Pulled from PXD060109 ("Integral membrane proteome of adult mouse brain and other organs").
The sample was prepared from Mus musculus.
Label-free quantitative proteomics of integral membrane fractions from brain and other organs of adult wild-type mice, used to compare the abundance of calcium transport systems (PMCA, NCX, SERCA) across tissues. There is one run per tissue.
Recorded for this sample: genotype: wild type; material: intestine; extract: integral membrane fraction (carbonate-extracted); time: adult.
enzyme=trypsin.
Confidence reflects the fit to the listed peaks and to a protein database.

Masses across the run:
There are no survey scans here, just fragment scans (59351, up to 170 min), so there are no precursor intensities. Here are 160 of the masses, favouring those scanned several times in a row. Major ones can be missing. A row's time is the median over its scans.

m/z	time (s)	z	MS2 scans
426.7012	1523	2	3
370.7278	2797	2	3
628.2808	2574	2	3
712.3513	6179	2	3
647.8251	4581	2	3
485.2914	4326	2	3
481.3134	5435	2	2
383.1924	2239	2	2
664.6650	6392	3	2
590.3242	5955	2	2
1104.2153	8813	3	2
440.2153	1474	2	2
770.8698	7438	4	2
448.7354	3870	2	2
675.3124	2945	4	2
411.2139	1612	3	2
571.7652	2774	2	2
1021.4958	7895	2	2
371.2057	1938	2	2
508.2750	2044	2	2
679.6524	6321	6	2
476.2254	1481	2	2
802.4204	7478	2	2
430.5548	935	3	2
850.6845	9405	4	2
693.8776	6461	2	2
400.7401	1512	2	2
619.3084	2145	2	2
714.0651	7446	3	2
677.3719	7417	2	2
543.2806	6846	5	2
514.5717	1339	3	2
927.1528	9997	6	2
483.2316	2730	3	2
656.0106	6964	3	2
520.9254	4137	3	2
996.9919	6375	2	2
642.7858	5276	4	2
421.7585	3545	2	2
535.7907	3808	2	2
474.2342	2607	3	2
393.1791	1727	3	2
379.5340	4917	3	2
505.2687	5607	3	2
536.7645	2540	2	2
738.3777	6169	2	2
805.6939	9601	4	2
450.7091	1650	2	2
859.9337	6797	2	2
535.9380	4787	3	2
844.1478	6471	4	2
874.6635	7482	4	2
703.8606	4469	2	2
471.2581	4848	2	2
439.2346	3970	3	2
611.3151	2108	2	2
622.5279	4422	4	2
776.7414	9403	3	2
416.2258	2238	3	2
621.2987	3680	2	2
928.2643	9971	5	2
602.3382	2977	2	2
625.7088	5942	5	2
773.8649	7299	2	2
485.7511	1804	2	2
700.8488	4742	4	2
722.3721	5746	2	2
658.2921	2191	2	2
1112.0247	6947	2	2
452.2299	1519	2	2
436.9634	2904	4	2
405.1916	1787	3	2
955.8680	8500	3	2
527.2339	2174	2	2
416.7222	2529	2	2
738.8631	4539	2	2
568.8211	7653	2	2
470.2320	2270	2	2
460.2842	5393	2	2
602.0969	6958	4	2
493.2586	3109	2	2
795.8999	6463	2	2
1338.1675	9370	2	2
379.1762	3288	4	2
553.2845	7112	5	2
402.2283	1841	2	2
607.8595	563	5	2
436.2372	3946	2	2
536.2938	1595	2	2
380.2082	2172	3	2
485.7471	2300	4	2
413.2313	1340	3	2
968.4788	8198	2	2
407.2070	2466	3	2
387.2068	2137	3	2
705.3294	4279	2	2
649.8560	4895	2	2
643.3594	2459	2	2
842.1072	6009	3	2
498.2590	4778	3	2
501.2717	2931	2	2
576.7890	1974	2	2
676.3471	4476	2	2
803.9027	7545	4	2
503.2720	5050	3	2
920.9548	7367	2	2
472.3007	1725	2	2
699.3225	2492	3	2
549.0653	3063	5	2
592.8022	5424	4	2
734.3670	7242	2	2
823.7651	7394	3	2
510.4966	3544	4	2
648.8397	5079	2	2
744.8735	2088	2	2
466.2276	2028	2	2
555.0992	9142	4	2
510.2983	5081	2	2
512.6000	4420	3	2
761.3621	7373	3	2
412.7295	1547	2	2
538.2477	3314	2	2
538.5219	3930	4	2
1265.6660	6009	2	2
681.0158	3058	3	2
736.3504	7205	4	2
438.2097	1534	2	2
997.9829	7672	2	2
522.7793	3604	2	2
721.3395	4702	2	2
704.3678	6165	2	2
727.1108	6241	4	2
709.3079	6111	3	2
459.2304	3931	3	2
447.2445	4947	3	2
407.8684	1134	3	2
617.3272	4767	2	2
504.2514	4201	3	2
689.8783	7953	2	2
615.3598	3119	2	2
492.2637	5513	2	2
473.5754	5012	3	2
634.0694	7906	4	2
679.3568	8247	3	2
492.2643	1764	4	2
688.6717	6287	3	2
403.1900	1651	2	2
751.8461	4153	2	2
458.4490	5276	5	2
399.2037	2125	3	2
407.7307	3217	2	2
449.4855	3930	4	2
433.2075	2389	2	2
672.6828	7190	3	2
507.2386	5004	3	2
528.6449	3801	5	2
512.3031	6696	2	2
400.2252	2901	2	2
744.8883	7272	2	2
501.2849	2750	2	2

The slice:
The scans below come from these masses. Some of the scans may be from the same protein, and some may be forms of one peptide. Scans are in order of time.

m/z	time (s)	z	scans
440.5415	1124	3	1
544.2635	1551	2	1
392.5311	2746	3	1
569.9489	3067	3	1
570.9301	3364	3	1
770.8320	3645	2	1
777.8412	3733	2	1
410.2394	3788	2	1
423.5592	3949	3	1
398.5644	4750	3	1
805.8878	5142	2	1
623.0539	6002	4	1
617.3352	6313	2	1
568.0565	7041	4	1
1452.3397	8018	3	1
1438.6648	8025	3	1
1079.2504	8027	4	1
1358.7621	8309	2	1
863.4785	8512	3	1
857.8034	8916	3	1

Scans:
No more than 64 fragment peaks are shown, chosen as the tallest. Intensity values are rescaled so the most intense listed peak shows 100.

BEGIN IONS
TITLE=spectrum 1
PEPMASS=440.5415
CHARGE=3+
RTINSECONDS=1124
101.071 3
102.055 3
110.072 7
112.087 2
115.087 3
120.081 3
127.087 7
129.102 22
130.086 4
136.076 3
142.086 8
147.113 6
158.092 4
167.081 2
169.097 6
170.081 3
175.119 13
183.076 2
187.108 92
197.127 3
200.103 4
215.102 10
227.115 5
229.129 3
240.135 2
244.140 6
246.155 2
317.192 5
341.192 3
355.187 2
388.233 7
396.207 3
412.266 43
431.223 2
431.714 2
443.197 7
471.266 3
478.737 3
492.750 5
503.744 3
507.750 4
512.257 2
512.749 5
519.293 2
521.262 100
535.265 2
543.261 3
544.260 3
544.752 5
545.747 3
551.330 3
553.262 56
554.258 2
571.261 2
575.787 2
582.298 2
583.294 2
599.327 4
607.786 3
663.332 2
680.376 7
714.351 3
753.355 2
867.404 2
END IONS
Fragment assignments:
y1 +R 175.12
y2 +A 246.16
y3 +A 317.19
y4 +A 388.23
y5 +M[Oxidation] 535.27
y6 +Q 663.33
y10^2+ 553.26
b2 +DV 215.10
y1-NH3 158.09
y2-NH3 229.13
y5-CH4SO 471.27
y6-CH4SO 599.33
y7-CH4SO 714.35
y10-CH4SO^2+ 521.26
y10-H2O^2+ 544.26
y10-NH3^2+ 544.75
a2 187.11
int GNRD 443.20
Q immonium 101.07
R-NH3 immonium 112.09
Best hit: DVGNRDQM[Oxidation]AAAR (99%)

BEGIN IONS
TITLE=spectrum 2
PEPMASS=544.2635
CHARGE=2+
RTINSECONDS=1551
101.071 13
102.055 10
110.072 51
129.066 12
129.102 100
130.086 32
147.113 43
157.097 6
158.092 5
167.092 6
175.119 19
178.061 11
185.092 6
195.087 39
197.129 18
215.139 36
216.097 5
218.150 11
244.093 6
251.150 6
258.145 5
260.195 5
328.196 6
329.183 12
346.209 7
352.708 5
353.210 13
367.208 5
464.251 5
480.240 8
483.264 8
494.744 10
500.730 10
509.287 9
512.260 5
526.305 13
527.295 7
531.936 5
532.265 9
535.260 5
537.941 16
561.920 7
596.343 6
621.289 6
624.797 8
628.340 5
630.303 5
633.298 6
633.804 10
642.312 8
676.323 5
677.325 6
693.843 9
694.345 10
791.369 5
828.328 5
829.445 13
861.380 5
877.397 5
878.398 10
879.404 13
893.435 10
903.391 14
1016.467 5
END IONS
Fragment assignments:
y1 +K 147.11
y2 +L 260.20
y9 893.44
b2 +GH 195.09
b9 828.33
y1-H2O 129.10
y1-NH3 130.09
a2 167.09
prec-CH4SO^2+ 512.26
prec-H2O^2+ 535.26
H immonium 110.07
Best hit: GHADM[Oxidation]ASAALK (90%)

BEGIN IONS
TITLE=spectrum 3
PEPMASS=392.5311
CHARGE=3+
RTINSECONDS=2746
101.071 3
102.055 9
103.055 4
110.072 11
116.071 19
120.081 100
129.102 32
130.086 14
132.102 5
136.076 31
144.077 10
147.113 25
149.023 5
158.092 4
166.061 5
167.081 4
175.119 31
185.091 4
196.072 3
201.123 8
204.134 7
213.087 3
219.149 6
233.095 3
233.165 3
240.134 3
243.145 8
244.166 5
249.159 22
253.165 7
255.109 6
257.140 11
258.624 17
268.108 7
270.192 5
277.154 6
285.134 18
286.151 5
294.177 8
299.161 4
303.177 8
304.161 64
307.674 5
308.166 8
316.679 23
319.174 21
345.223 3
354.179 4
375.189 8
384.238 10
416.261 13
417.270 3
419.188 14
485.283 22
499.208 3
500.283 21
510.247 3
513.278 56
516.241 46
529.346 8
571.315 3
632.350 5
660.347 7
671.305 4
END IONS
Fragment assignments:
y1 +R 175.12
y2 +E 304.16
y3 +D 419.19
y4 +P 516.24
y4^2+ 258.62
b2 +LR 270.19
b3 +N 384.24
b4 +E 513.28
b4^2+ 257.14
b5 +F 660.35
y1-NH3 158.09
y2-H2O 286.15
b2-NH3 253.17
a4 485.28
a5 632.35
int PD-CO 185.09
int PD 213.09
E immonium 102.06
F immonium 120.08
Best hit: LRNEFPDER (99%)

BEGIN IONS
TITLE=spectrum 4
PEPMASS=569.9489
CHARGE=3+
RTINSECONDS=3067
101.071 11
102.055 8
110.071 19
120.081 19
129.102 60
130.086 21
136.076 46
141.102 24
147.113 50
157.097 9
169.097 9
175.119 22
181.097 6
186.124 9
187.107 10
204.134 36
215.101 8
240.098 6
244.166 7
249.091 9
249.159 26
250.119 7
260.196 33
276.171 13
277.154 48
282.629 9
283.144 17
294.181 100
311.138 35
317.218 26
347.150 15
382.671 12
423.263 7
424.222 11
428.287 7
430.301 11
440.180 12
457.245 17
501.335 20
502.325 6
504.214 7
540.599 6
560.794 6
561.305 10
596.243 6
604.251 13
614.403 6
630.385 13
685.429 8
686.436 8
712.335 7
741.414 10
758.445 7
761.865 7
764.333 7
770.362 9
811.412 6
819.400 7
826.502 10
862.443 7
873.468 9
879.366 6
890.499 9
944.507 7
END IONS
Fragment assignments:
y1 +K 147.11
y2 +G 204.13
y3 +L 317.22
y4 +L 430.30
y5 +A 501.34
y6 +E 630.39
y7 +Q 758.45
y8 +D 873.47
y9 +A 944.51
y14^2+ 770.36
b2 +AP 169.10
b7 764.33
b7^2+ 382.67
b11^2+ 604.25
y1-H2O 129.10
y1-NH3 130.09
y2-H2O 186.12
y2-NH3 187.11
y7-NH3 741.41
y14-NH3^2+ 761.87
a2 141.10
Q immonium 101.07
E immonium 102.06
H immonium 110.07
Best hit: APSNHQEADQEALLGK (99%)

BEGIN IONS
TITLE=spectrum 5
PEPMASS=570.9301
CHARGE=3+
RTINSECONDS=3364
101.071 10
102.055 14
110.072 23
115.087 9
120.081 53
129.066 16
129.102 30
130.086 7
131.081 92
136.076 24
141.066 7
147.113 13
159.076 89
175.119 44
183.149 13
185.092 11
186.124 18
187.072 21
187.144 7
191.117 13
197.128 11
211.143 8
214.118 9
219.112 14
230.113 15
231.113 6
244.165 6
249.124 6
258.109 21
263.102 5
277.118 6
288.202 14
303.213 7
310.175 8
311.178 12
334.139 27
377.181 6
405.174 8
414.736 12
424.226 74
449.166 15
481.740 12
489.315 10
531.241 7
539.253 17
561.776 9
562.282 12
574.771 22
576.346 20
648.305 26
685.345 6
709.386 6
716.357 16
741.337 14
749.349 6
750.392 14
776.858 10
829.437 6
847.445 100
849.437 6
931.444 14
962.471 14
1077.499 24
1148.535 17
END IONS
Fragment assignments:
y1 +R 175.12
y2 +K 303.21
y4 +SV 489.32
y5 +S 576.35
y6 +C[Propionamide] 750.39
y7 +P 847.45
y7^2+ 424.23
y8 +D 962.47
y8^2+ 481.74
y9 +D 1077.50
y9^2+ 539.25
y10 +A 1148.54
y10^2+ 574.77
y11^2+ +F 648.31
y13^2+ +GE 741.34
y14^2+ +A 776.86
b2 +SA 159.08
b3 +A 230.11
y7-H2O 829.44
b2-H2O 141.07
a2 131.08
int AG-CO 101.07
int AG 129.07
int GE 187.07
int FA-CO 191.12
int FA 219.11
int EF-CO 249.12
int AGE 258.11
int EF 277.12
int GEF 334.14
int AGEF 405.17
int FADD 449.17
E immonium 102.06
F immonium 120.08
Best hit: SAAGEFADDPC[Propionamide]SSVKR (90%)

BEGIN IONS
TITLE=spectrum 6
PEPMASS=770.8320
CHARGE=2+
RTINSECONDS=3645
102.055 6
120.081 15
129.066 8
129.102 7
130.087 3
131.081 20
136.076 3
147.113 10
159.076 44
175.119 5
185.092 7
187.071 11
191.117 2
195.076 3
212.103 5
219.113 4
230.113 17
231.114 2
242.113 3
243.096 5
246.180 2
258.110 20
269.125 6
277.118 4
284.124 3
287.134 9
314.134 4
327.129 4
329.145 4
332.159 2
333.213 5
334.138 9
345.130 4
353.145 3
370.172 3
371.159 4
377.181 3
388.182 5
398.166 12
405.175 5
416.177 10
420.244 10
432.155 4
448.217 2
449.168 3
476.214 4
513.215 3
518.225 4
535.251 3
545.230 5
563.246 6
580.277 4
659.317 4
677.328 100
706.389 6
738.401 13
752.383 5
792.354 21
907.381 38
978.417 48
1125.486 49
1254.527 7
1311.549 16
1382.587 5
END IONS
Against scan 5, this peptide measures about 170.12 Da lighter. Recurring here: scan 5's b2 and b3. Moved by the same mass: scan 5's y6 to 580.28 (y5 here), y7 to 677.33 (y6 here), y8 to 792.35 (y7 here), y9 to 907.38 (y8 here), y10 to 978.42 (y9 here).
Fragment assignments:
y1 +K 147.11
y2 +V 246.18
y3 +S 333.21
y4 +S 420.24
y5 +C[Carbamidomethyl] 580.28
y6 +P 677.33
y7 +D 792.35
y8 +D 907.38
y9 +A 978.42
y10 +F 1125.49
y11 +E 1254.53
y12 +G 1311.55
y13 +A 1382.59
b2 +SA 159.08
b3 +A 230.11
b4 +G 287.13
b5 +E 416.18
b6 +F 563.25
y1-H2O 129.10
y1-NH3 130.09
y6-H2O 659.32
b3-H2O 212.10
b4-H2O 269.13
b5-H2O 398.17
b6-H2O 545.23
a2 131.08
a5 388.18
a6 535.25
int AG 129.07
int GE 187.07
int FA-CO 191.12
int FA 219.11
int AGE 258.11
int EF 277.12
int AAGE 329.15
int GEF 334.14
int AGEF 405.18
int PC[Carbamidomethyl]SS 432.16
int FADD 449.17
E immonium 102.06
F immonium 120.08
Best hit: SAAGEFADDPC[Carbamidomethyl]SSVK (99%)

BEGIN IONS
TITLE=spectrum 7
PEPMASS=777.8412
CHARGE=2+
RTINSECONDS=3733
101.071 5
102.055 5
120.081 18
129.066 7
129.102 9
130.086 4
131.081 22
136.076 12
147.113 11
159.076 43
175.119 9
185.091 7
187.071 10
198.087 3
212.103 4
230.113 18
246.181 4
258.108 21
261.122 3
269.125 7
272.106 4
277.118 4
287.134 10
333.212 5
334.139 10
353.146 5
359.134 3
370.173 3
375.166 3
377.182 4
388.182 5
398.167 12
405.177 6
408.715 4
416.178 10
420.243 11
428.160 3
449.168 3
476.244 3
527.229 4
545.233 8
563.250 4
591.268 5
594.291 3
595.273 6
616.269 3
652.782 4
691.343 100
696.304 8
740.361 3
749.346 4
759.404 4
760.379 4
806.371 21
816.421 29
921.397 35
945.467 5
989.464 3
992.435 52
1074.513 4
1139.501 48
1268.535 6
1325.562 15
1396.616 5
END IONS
Compared with scan 6, the neutral mass is about 14.02 Da heavier. The peaks in common include that scan's b3, b4, b5, b6, y1, y2, y3 and y4. Shifted by that mass: that scan's y5 to 594.29, y6 to 691.34, y7 to 806.37, y8 to 921.40, y9 to 992.44.
Fragment assignments:
y1 +K 147.11
y2 +V 246.18
y3 +S 333.21
y4 +S 420.24
y5 +C[Propionamide] 594.29
y6 +P 691.34
y7 +D 806.37
y8 +D 921.40
y9 +A 992.44
y10 +F 1139.50
y11 +E 1268.54
y12 +G 1325.56
y13 +A 1396.62
b2 +SA 159.08
b3 +A 230.11
b4 +G 287.13
b5 +E 416.18
b6 +F 563.25
y1-H2O 129.10
y1-NH3 130.09
b3-H2O 212.10
b4-H2O 269.13
b5-H2O 398.17
b6-H2O 545.23
b7-H2O 616.27
a2 131.08
a5 388.18
int AG-CO 101.07
int AG 129.07
int GE 187.07
int AGE 258.11
int PC[Propionamide] 272.11
int EF 277.12
int GEF 334.14
int AGEF 405.18
int FADD 449.17
E immonium 102.06
F immonium 120.08
Best hit: SAAGEFADDPC[Propionamide]SSVK (90%)

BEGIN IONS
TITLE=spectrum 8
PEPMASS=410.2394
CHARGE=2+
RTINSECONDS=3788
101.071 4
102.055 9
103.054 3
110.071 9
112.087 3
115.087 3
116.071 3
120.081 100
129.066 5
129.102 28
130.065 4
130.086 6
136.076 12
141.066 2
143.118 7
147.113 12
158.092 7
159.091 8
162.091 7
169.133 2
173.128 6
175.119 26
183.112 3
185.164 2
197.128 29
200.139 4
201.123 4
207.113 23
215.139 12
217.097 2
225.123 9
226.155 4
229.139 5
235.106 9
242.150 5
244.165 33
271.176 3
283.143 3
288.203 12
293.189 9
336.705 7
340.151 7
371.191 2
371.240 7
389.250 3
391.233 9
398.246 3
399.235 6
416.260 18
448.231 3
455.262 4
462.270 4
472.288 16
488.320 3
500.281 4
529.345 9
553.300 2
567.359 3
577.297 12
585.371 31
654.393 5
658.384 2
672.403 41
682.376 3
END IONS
Fragment assignments:
y1 +R 175.12
y2 +L 288.20
y4 +LS 488.32
y5 +P 585.37
y5^2+ 293.19
y6 +S 672.40
y6^2+ 336.71
b2 +FS 235.11
y1-NH3 158.09
y2-NH3 271.18
y5-H2O 567.36
y6-H2O 654.39
b2-H2O 217.10
a2 207.11
int LS-CO 173.13
int LS-H2O 183.11
int LS 201.12
R-NH3 immonium 112.09
F immonium 120.08
Best hit: FSPLSLR (95%)

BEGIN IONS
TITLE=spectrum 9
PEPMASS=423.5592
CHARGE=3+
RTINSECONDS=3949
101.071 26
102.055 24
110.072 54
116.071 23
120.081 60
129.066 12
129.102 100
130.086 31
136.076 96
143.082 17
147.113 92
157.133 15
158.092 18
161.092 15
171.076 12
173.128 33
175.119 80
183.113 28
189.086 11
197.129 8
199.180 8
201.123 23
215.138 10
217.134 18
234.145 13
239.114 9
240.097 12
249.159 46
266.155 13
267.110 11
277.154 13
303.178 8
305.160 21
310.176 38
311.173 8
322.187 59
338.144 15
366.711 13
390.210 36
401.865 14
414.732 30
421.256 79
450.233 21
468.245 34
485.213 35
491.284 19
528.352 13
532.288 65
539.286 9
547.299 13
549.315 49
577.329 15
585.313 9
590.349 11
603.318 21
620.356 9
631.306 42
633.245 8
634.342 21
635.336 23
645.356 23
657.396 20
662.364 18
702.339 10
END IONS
Fragment assignments:
y1 +R 175.12
y2 +F 322.19
y3 +V 421.26
y4 +Q 549.32
y5 +A 620.36
y1-NH3 158.09
y2-NH3 305.16
y4-NH3 532.29
b4-H2O 468.25
b5-H2O 631.31
b6-H2O 702.34
a1 102.06
a2 201.12
Q immonium 101.07
F immonium 120.08
Y immonium 136.08
Best hit: EVKEYAQVFR (99%)
Likely interfering peptide: HEAFM[Oxidation]PFSAGR (3+, m/z 422.53): b2 267.11, y3 303.18, b3 338.14, y4 390.21, b4 485.21

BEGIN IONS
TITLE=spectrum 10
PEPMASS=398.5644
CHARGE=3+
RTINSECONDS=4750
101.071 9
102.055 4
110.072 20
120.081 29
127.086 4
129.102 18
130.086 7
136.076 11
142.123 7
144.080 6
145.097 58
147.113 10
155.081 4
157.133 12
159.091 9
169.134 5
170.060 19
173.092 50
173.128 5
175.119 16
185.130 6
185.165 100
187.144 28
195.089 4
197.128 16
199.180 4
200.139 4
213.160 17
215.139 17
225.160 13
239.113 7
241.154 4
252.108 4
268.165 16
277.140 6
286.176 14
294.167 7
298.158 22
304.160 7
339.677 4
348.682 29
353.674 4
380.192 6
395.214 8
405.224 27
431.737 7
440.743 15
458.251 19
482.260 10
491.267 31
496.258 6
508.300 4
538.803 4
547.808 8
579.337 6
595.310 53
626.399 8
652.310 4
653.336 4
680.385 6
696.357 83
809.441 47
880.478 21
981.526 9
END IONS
Fragment assignments:
y3 +RPW 458.25
y4 +H 595.31
y4^2+ 298.16
y5 +T 696.36
y5^2+ 348.68
y6 +L 809.44
y6^2+ 405.22
y7 +A 880.48
y7^2+ 440.74
y7^3+ 294.17
y8 +T 981.53
y8^2+ 491.27
y9^2+ +I 547.81
b2 +VI 213.16
y5-H2O^2+ 339.68
y7-H2O^2+ 431.74
y8-H2O^2+ 482.26
y9-H2O^2+ 538.80
a2 185.17
int TA-CO 145.10
int TA-H2O 155.08
int AL-CO 157.13
int TA 173.09
int AL 185.13
int IT-CO 187.14
int IT-H2O 197.13
int IT 215.14
int TH 239.11
int ITA-H2O 268.17
int ITA 286.18
int THR 395.21
int LTHR 508.30
H immonium 110.07
W immonium 159.09
Best hit: VITALTHRPW (99%)

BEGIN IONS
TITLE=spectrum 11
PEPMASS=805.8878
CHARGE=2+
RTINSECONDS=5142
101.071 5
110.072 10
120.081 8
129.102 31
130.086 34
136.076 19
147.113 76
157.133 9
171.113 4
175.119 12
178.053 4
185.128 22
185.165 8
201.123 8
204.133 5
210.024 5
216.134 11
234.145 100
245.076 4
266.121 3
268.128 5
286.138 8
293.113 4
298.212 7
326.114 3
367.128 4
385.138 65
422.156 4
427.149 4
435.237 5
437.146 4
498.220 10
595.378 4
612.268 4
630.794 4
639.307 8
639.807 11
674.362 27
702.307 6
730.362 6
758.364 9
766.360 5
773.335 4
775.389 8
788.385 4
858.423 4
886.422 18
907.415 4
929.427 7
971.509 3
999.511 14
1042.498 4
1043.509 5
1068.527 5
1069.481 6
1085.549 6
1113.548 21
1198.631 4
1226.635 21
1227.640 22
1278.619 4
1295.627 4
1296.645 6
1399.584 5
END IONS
Fragment assignments:
y1 +K 147.11
y2 +S 234.15
y3 +C[Trioxidation] 385.14
y4 +I 498.22
y5 +N 612.27
b2 +IA 185.13
b3 +L 298.21
b6 +YC[Carbamidomethyl]H 758.36
b7 +Q 886.42
b8 +L 999.51
b9 +N 1113.55
b10 +I 1226.64
y1-H2O 129.10
y1-NH3 130.09
y2-H2O 216.13
y3-H2O 367.13
a2 157.13
a7 858.42
a8 971.51
a9 1085.55
a10 1198.63
Q immonium 101.07
H immonium 110.07
Y immonium 136.08
b10 13C 1227.64
Best hit: IALYC[Carbamidomethyl]HQLNIC[Trioxidation]SK (90%)

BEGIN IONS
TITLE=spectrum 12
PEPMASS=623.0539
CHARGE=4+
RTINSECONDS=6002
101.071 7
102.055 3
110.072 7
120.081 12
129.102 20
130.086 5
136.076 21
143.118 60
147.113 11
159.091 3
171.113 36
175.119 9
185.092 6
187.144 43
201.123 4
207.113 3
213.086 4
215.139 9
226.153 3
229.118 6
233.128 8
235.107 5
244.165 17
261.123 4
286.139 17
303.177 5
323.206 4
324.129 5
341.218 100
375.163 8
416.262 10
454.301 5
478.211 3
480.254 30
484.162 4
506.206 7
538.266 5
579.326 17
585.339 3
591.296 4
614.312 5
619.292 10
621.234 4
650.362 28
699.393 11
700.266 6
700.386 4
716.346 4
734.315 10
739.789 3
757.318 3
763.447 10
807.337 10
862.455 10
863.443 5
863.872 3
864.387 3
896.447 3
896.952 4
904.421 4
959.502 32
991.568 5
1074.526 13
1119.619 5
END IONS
Fragment assignments:
y1 +R 175.12
y2 +Q 303.18
y3 +L 416.26
y4 +Y 579.33
y5 +A 650.36
y6 +L 763.45
y8 +DL 991.57
y9 +Q 1119.62
y15^2+ 896.45
b2 +TI 215.14
b5 +ADH 538.27
b14^2+ 807.34
b15^2+ +L 863.87
a2 187.14
int ADH 324.13
int ADHC[Carbamidomethyl] 484.16
Q immonium 101.07
H immonium 110.07
Y immonium 136.08
y15^2+ 13C 896.95
Best hit: TIADHC[Carbamidomethyl]PDSAC[Propionamide]KQDLLAYLQR (70%); or none of these (30%)

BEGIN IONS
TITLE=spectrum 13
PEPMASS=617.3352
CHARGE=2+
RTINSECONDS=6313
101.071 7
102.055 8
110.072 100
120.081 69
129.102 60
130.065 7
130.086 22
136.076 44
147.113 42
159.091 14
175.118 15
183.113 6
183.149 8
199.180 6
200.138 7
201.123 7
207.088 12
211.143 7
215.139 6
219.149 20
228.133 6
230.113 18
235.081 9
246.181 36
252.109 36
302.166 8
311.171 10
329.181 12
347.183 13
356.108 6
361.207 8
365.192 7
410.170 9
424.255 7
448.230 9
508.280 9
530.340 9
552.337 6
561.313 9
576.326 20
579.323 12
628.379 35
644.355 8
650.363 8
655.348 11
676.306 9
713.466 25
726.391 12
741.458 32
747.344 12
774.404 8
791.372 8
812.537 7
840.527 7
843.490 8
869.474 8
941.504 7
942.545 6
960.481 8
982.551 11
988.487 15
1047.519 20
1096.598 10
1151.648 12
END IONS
Fragment assignments:
y1 +K 147.11
y2 +V 246.18
y3 +D 361.21
y4 +F 508.28
y5 +F 655.35
y7 +TI 869.47
y8 +L 982.55
y9 +N 1096.60
b2 +HN 252.11
b3 +L 365.19
b5 +TI 579.32
b6 +F 726.39
b8 +FD 988.49
y1-H2O 129.10
y1-NH3 130.09
b2-NH3 235.08
b3-H2O 347.18
b4-H2O 448.23
b5-H2O 561.31
int NL-CO 200.14
int LT 215.14
int NL 228.13
int NLT-H2O 311.17
int NLT 329.18
int FFD 410.17
H immonium 110.07
F immonium 120.08
Best hit: HNLTIFFDVK (99%)
Likely interfering peptide: RLLTSGIVTQVFPLHDTEALKK (4+, m/z 617.36): b6 628.38, b7 741.46, b8 840.53, y8 941.50

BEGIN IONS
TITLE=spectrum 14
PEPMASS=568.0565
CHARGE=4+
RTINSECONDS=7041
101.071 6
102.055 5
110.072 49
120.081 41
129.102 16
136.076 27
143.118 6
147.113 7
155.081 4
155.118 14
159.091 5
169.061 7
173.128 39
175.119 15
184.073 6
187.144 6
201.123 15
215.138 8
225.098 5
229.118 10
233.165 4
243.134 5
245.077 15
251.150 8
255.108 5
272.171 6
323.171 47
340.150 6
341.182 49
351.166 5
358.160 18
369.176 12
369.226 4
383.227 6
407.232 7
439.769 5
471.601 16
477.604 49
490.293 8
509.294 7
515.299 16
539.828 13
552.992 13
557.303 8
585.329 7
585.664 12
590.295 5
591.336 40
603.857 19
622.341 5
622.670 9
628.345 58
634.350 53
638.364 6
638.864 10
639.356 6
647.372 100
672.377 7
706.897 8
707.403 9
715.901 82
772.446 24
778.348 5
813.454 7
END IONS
Fragment assignments:
y1 +R 175.12
y2 +P 272.17
y6^2+ 383.23
y7^2+ +L 439.77
y8^2+ +T 490.29
y9^2+ +V 539.83
y10^2+ +Q 603.86
y11^2+ +S 647.37
y12^2+ +H 715.90
y12^3+ 477.60
y13^2+ +L 772.45
y13^3+ 515.30
y14^3+ +L 552.99
y15^3+ +D 591.34
y16^3+ +E 634.35
b2 +[Gln->pyro-Glu]-QG 169.06
b4 +SI 369.18
y11-H2O^2+ 638.36
y11-NH3^2+ 638.86
y12-H2O^2+ 706.90
b4-H2O 351.17
a4 341.18
int SI-CO 173.13
int TL-CO 187.14
int SI 201.12
int TL 215.14
int HS 225.10
int DL 229.12
int IE 243.13
int ED 245.08
int LH 251.15
int IED-H2O 340.15
int IED 358.16
Q immonium 101.07
E immonium 102.06
H immonium 110.07
y12-H2O^2+ 13C 707.40
Best hit: [Gln->pyro-Glu]-QGSIEDLLHSQVTLHSIRPR (99%)

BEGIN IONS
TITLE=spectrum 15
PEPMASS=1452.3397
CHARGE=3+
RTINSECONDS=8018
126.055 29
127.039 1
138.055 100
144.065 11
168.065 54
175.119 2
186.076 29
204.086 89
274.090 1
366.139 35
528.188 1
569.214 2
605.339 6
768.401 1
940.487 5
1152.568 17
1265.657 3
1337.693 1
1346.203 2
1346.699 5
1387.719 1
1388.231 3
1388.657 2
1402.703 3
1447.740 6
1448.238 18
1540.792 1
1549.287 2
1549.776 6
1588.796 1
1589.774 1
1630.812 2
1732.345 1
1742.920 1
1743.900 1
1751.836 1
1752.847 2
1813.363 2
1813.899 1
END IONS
Fragment assignments:
y1 +R 175.12
y5 605.34
y6 +Y 768.40
y8 +TA 940.49
y10 +PD 1152.57
y11 +I 1265.66
y12 +H 1402.70
y13 +W 1588.80
y14 +Y 1751.84
HexNAc fragment 138.06
HexNAc fragment 144.07
HexNAc-2H2O 168.07
HexNAc-H2O 186.08
HexNAc 204.09
HexHexNAc 366.14
Hex2HexNAc 528.19
Y0^2+ 1346.20
Y1^2+ 1447.74
Y2^2+ 1549.29
Y0^2+ 13C 1346.70
Y1^2+ 13C 1448.24
y14 13C 1752.85
Best hit: GILGLSN[Glycan:HexNAc5Hex4]ATIYWHIPDTAYPGIYR (90%)

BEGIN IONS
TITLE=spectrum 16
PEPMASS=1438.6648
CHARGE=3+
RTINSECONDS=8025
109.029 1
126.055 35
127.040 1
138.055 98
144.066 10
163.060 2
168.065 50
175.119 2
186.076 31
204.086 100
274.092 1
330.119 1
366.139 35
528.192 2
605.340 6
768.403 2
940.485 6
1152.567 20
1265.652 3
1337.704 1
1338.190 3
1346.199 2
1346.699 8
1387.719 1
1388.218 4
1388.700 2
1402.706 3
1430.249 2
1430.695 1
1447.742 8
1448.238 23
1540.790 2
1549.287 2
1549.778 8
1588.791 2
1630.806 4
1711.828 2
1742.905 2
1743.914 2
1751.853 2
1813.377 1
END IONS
Fragment assignments:
y1 +R 175.12
y5 605.34
y6 +Y 768.40
y8 +TA 940.49
y10 +PD 1152.57
y11 +I 1265.65
y12 +H 1402.71
y13 +W 1588.79
y14 +Y 1751.85
HexNAc fragment 138.06
HexNAc fragment 144.07
HexNAc-2H2O 168.07
HexNAc-H2O 186.08
HexNAc 204.09
HexHexNAc 366.14
Hex2HexNAc 528.19
Y0^2+ 1346.20
Y1^2+ 1447.74
Y2^2+ 1549.29
Y1^2+ 13C 1448.24
Y2^2+ 13C 1549.78
Best hit: GILGLSN[Glycan:HexNAc4Hex5]ATIYWHIPDTAYPGIYR (90%)

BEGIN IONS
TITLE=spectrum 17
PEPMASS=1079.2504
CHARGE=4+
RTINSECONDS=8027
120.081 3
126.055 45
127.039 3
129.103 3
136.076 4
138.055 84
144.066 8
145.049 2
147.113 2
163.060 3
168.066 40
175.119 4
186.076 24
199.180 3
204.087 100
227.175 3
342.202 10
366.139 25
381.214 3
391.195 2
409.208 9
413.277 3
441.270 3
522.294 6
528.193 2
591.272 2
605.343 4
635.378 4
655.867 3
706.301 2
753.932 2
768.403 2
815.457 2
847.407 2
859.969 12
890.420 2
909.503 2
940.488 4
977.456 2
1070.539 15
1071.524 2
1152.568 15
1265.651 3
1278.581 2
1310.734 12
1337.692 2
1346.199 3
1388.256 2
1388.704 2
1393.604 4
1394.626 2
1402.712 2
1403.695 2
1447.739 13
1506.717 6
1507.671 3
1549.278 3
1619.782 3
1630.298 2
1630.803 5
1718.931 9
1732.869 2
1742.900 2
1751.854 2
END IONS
Fragment assignments:
y1 +R 175.12
y5 605.34
y6 +Y 768.40
y8 +TA 940.49
y10 +PD 1152.57
y11 +I 1265.65
y12 +H 1402.71
y14 +YW 1751.85
HexNAc fragment 138.06
HexNAc fragment 144.07
HexNAc-2H2O 168.07
HexNAc-H2O 186.08
HexNAc 204.09
HexHexNAc 366.14
Hex2HexNAc 528.19
Y0^2+ 1346.20
Y1^2+ 1447.74
Y2^2+ 1549.28
Y3^2+ 1630.30
int IL-CO 199.18
int IL 227.18
Y immonium 136.08
Y3^2+ 13C 1630.80
Best hit: GILGLSN[Glycan:HexNAc4Hex5]ATIYWHIPDTAYPGIYR (90%)

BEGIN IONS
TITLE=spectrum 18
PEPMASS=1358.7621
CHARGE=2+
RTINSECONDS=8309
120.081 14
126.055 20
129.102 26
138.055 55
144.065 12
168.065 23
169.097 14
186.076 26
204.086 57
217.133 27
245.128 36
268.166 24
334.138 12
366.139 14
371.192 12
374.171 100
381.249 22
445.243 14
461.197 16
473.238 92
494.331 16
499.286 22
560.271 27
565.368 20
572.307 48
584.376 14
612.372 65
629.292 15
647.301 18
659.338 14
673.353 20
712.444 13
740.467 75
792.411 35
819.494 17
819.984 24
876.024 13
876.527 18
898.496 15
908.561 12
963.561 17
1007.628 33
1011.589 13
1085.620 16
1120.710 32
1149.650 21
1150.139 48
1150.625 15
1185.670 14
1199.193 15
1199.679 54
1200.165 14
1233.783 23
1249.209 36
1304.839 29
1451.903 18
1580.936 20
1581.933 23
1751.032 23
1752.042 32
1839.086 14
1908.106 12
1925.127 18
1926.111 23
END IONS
Fragment assignments:
y7 792.41
b4 499.29
b5 +L 612.37
b6 +K 740.47
b8 +PA 908.56
b9 +V 1007.63
b10 +I 1120.71
b11 +L 1233.78
b12 +A 1304.84
b13 +F 1451.90
b14 +E 1580.94
b15^2+ +G 819.49
b16 +I 1751.03
b16^2+ 876.02
b18 +SS 1925.13
b19^2+ +P 1011.59
b21^2+ +FE 1149.65
b22^2+ +V 1199.19
b18-NH3 1908.11
a5 584.38
int PAV 268.17
int FEG 334.14
int QEL 371.19
int PFE 374.17
int PAVI 381.25
int PFEV 473.24
int PAVIL 494.33
int PAVILA 565.37
int PFEVV 572.31
int PFEVVT 673.35
F immonium 120.08
b16^2+ 13C 876.53
b14 13C 1581.93
b16 13C 1752.04
Best hit: KQELLKPAVILAFEGISSPFEVVTT (99%)

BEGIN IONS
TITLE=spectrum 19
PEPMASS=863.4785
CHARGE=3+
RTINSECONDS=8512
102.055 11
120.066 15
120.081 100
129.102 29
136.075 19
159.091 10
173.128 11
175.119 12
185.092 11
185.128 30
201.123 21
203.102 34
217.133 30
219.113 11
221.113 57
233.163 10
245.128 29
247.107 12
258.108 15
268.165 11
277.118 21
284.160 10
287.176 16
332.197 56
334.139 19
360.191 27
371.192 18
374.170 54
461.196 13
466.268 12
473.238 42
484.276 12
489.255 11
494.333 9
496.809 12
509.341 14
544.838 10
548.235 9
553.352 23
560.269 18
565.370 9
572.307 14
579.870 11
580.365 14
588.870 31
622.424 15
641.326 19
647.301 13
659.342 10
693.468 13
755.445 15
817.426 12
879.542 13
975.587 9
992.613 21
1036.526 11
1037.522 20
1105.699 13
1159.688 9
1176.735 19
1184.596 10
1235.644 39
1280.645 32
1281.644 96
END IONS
Compared with scan 18, this peptide measures about 128.10 Da lighter. Shifted by that mass: that scan's b4 to 371.19 (b3 here), b5 to 484.28 (b4 here), b10 to 992.61 (b9 here), b11 to 1105.70 (b10 here), b12 to 1176.74 (b11 here).
Fragment assignments:
y1 +T 120.07
y2 +T 221.11
b2 +QE 258.11
b3 +L 371.19
b4 +L 484.28
b9 992.61
b9^2+ 496.81
b10 +L 1105.70
b10^2+ 553.35
b11 +A 1176.74
b11^2+ 588.87
b14^2+ +FEG 755.45
y1-H2O 102.06
y2-H2O 203.10
b4-H2O 466.27
b9-NH3 975.59
b10-NH3^2+ 544.84
b11-H2O^2+ 579.87
b11-NH3^2+ 580.37
int PAV 268.17
int LAF 332.20
int FEG 334.14
int PFE 374.17
int PFEV 473.24
int PAVIL 494.33
int PAVILA 565.37
int PFEVV 572.31
F immonium 120.08
Best hit: QELLKPAVILAFEGISSPFEVVTT (90%)

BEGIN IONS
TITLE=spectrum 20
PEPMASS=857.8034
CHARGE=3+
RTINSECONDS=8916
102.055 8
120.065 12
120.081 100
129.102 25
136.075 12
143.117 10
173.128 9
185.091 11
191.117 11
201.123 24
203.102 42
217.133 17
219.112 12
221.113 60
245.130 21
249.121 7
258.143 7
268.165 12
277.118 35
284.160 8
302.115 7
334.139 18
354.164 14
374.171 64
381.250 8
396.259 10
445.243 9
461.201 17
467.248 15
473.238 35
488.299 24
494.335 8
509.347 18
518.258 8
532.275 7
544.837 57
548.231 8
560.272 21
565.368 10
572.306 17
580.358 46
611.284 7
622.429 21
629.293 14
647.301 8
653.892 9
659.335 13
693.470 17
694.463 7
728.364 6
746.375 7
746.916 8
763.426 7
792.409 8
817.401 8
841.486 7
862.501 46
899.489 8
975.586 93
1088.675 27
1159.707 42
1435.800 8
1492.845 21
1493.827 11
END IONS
Compared with scan 19, the neutral mass is about 17.03 Da lighter. Recurring here: that scan's y1 and y2. Moved by the same mass, divided by the ion's charge: scan 19's b3 to 354.16, b4 to 467.25, b9 to 975.59, b9^2+ to 488.30, b10 to 1088.68.
Fragment assignments:
y1 +T 120.07
y2 +T 221.11
y7 792.41
b3 +[Gln->pyro-Glu]-QEL 354.16
b4 +L 467.25
b7 +KPA 763.43
b8 +V 862.50
b9 +I 975.59
b9^2+ 488.30
b10 +L 1088.68
b10^2+ 544.84
b11 +A 1159.71
b11^2+ 580.36
b12^2+ +F 653.89
b13 +E 1435.80
b14 +G 1492.85
b14^2+ 746.92
y1-H2O 102.06
y2-H2O 203.10
int IS-CO 173.13
int SP 185.09
int AF-CO 191.12
int IS 201.12
int PF-CO 217.13
int AF 219.11
int PF 245.13
int FE-CO 249.12
int GIS 258.14
int PAV 268.17
int FE 277.12
int FEG 334.14
int PFE 374.17
int PAVI 381.25
int KPAV 396.26
int SPFE 461.20
int PFEV 473.24
int PAVIL 494.34
int PAVILA 565.37
int PFEVV 572.31
F immonium 120.08
Best hit: [Gln->pyro-Glu]-QELLKPAVILAFEGISSPFEVVTT (99%)

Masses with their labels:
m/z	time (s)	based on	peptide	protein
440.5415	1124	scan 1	DVGNRDQM[Oxidation]AAAR	Ctnna1
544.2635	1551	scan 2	GHADM[Oxidation]ASAALK	Gde1
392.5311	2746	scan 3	LRNEFPDER	Gde1
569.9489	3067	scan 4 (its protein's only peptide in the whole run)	APSNHQEADQEALLGK	Slc29a3 (rests on one peptide)
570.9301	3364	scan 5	SAAGEFADDPC[Propionamide]SSVKR	Ctnna1
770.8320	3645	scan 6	SAAGEFADDPC[Carbamidomethyl]SSVK	Ctnna1
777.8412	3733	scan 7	SAAGEFADDPC[Propionamide]SSVK	Ctnna1
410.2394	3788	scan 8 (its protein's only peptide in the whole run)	FSPLSLR	Marchf2 (rests on one peptide)
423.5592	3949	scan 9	EVKEYAQVFR	Ctnna1 (or a close relative)
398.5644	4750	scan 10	VITALTHRPW	Gde1
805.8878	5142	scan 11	IALYC[Carbamidomethyl]HQLNIC[Trioxidation]SK	Ctnna1 (or a close relative)
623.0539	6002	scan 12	TIADHC[Carbamidomethyl]PDSAC[Propionamide]KQDLLAYLQR (uncertain)	Ctnna1, if the peptide is right
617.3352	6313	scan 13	HNLTIFFDVK	Gde1
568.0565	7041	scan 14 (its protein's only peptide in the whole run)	[Gln->pyro-Glu]-QGSIEDLLHSQVTLHSIRPR	Slc52a3 (rests on one peptide)
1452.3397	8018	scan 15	GILGLSN[Glycan:HexNAc5Hex4]ATIYWHIPDTAYPGIYR	Asah2
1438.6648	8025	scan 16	GILGLSN[Glycan:HexNAc4Hex5]ATIYWHIPDTAYPGIYR	Asah2
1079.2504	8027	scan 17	GILGLSN[Glycan:HexNAc4Hex5]ATIYWHIPDTAYPGIYR	Asah2
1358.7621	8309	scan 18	KQELLKPAVILAFEGISSPFEVVTT	Asah2
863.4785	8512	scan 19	QELLKPAVILAFEGISSPFEVVTT	Asah2
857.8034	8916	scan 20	[Gln->pyro-Glu]-QELLKPAVILAFEGISSPFEVVTT	Asah2

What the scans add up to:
- Scans 1, 5, 6, 7, 9 and 11: 5 peptides of Catenin alpha-1 (Ctnna1, P26231). These scans cover residues 106-121, 200-211, 415-424 and 783-795 of its 906 residues. 2 of the peptides could also come from a close relative. Scan 12 may belong here too.
- Scans 2, 3, 10 and 13: 4 peptides of Glycerophosphodiester phosphodiesterase 1 (Gde1, Q9JL56). These scans cover residues 145-153, 167-187 and 220-229 of its 331 residues.
- Scans 15, 16, 17, 18, 19 and 20: 3 peptides of Neutral ceramidase (Asah2, Q9JHE3). These scans cover residues 700-723 and 732-756 of its 756 residues.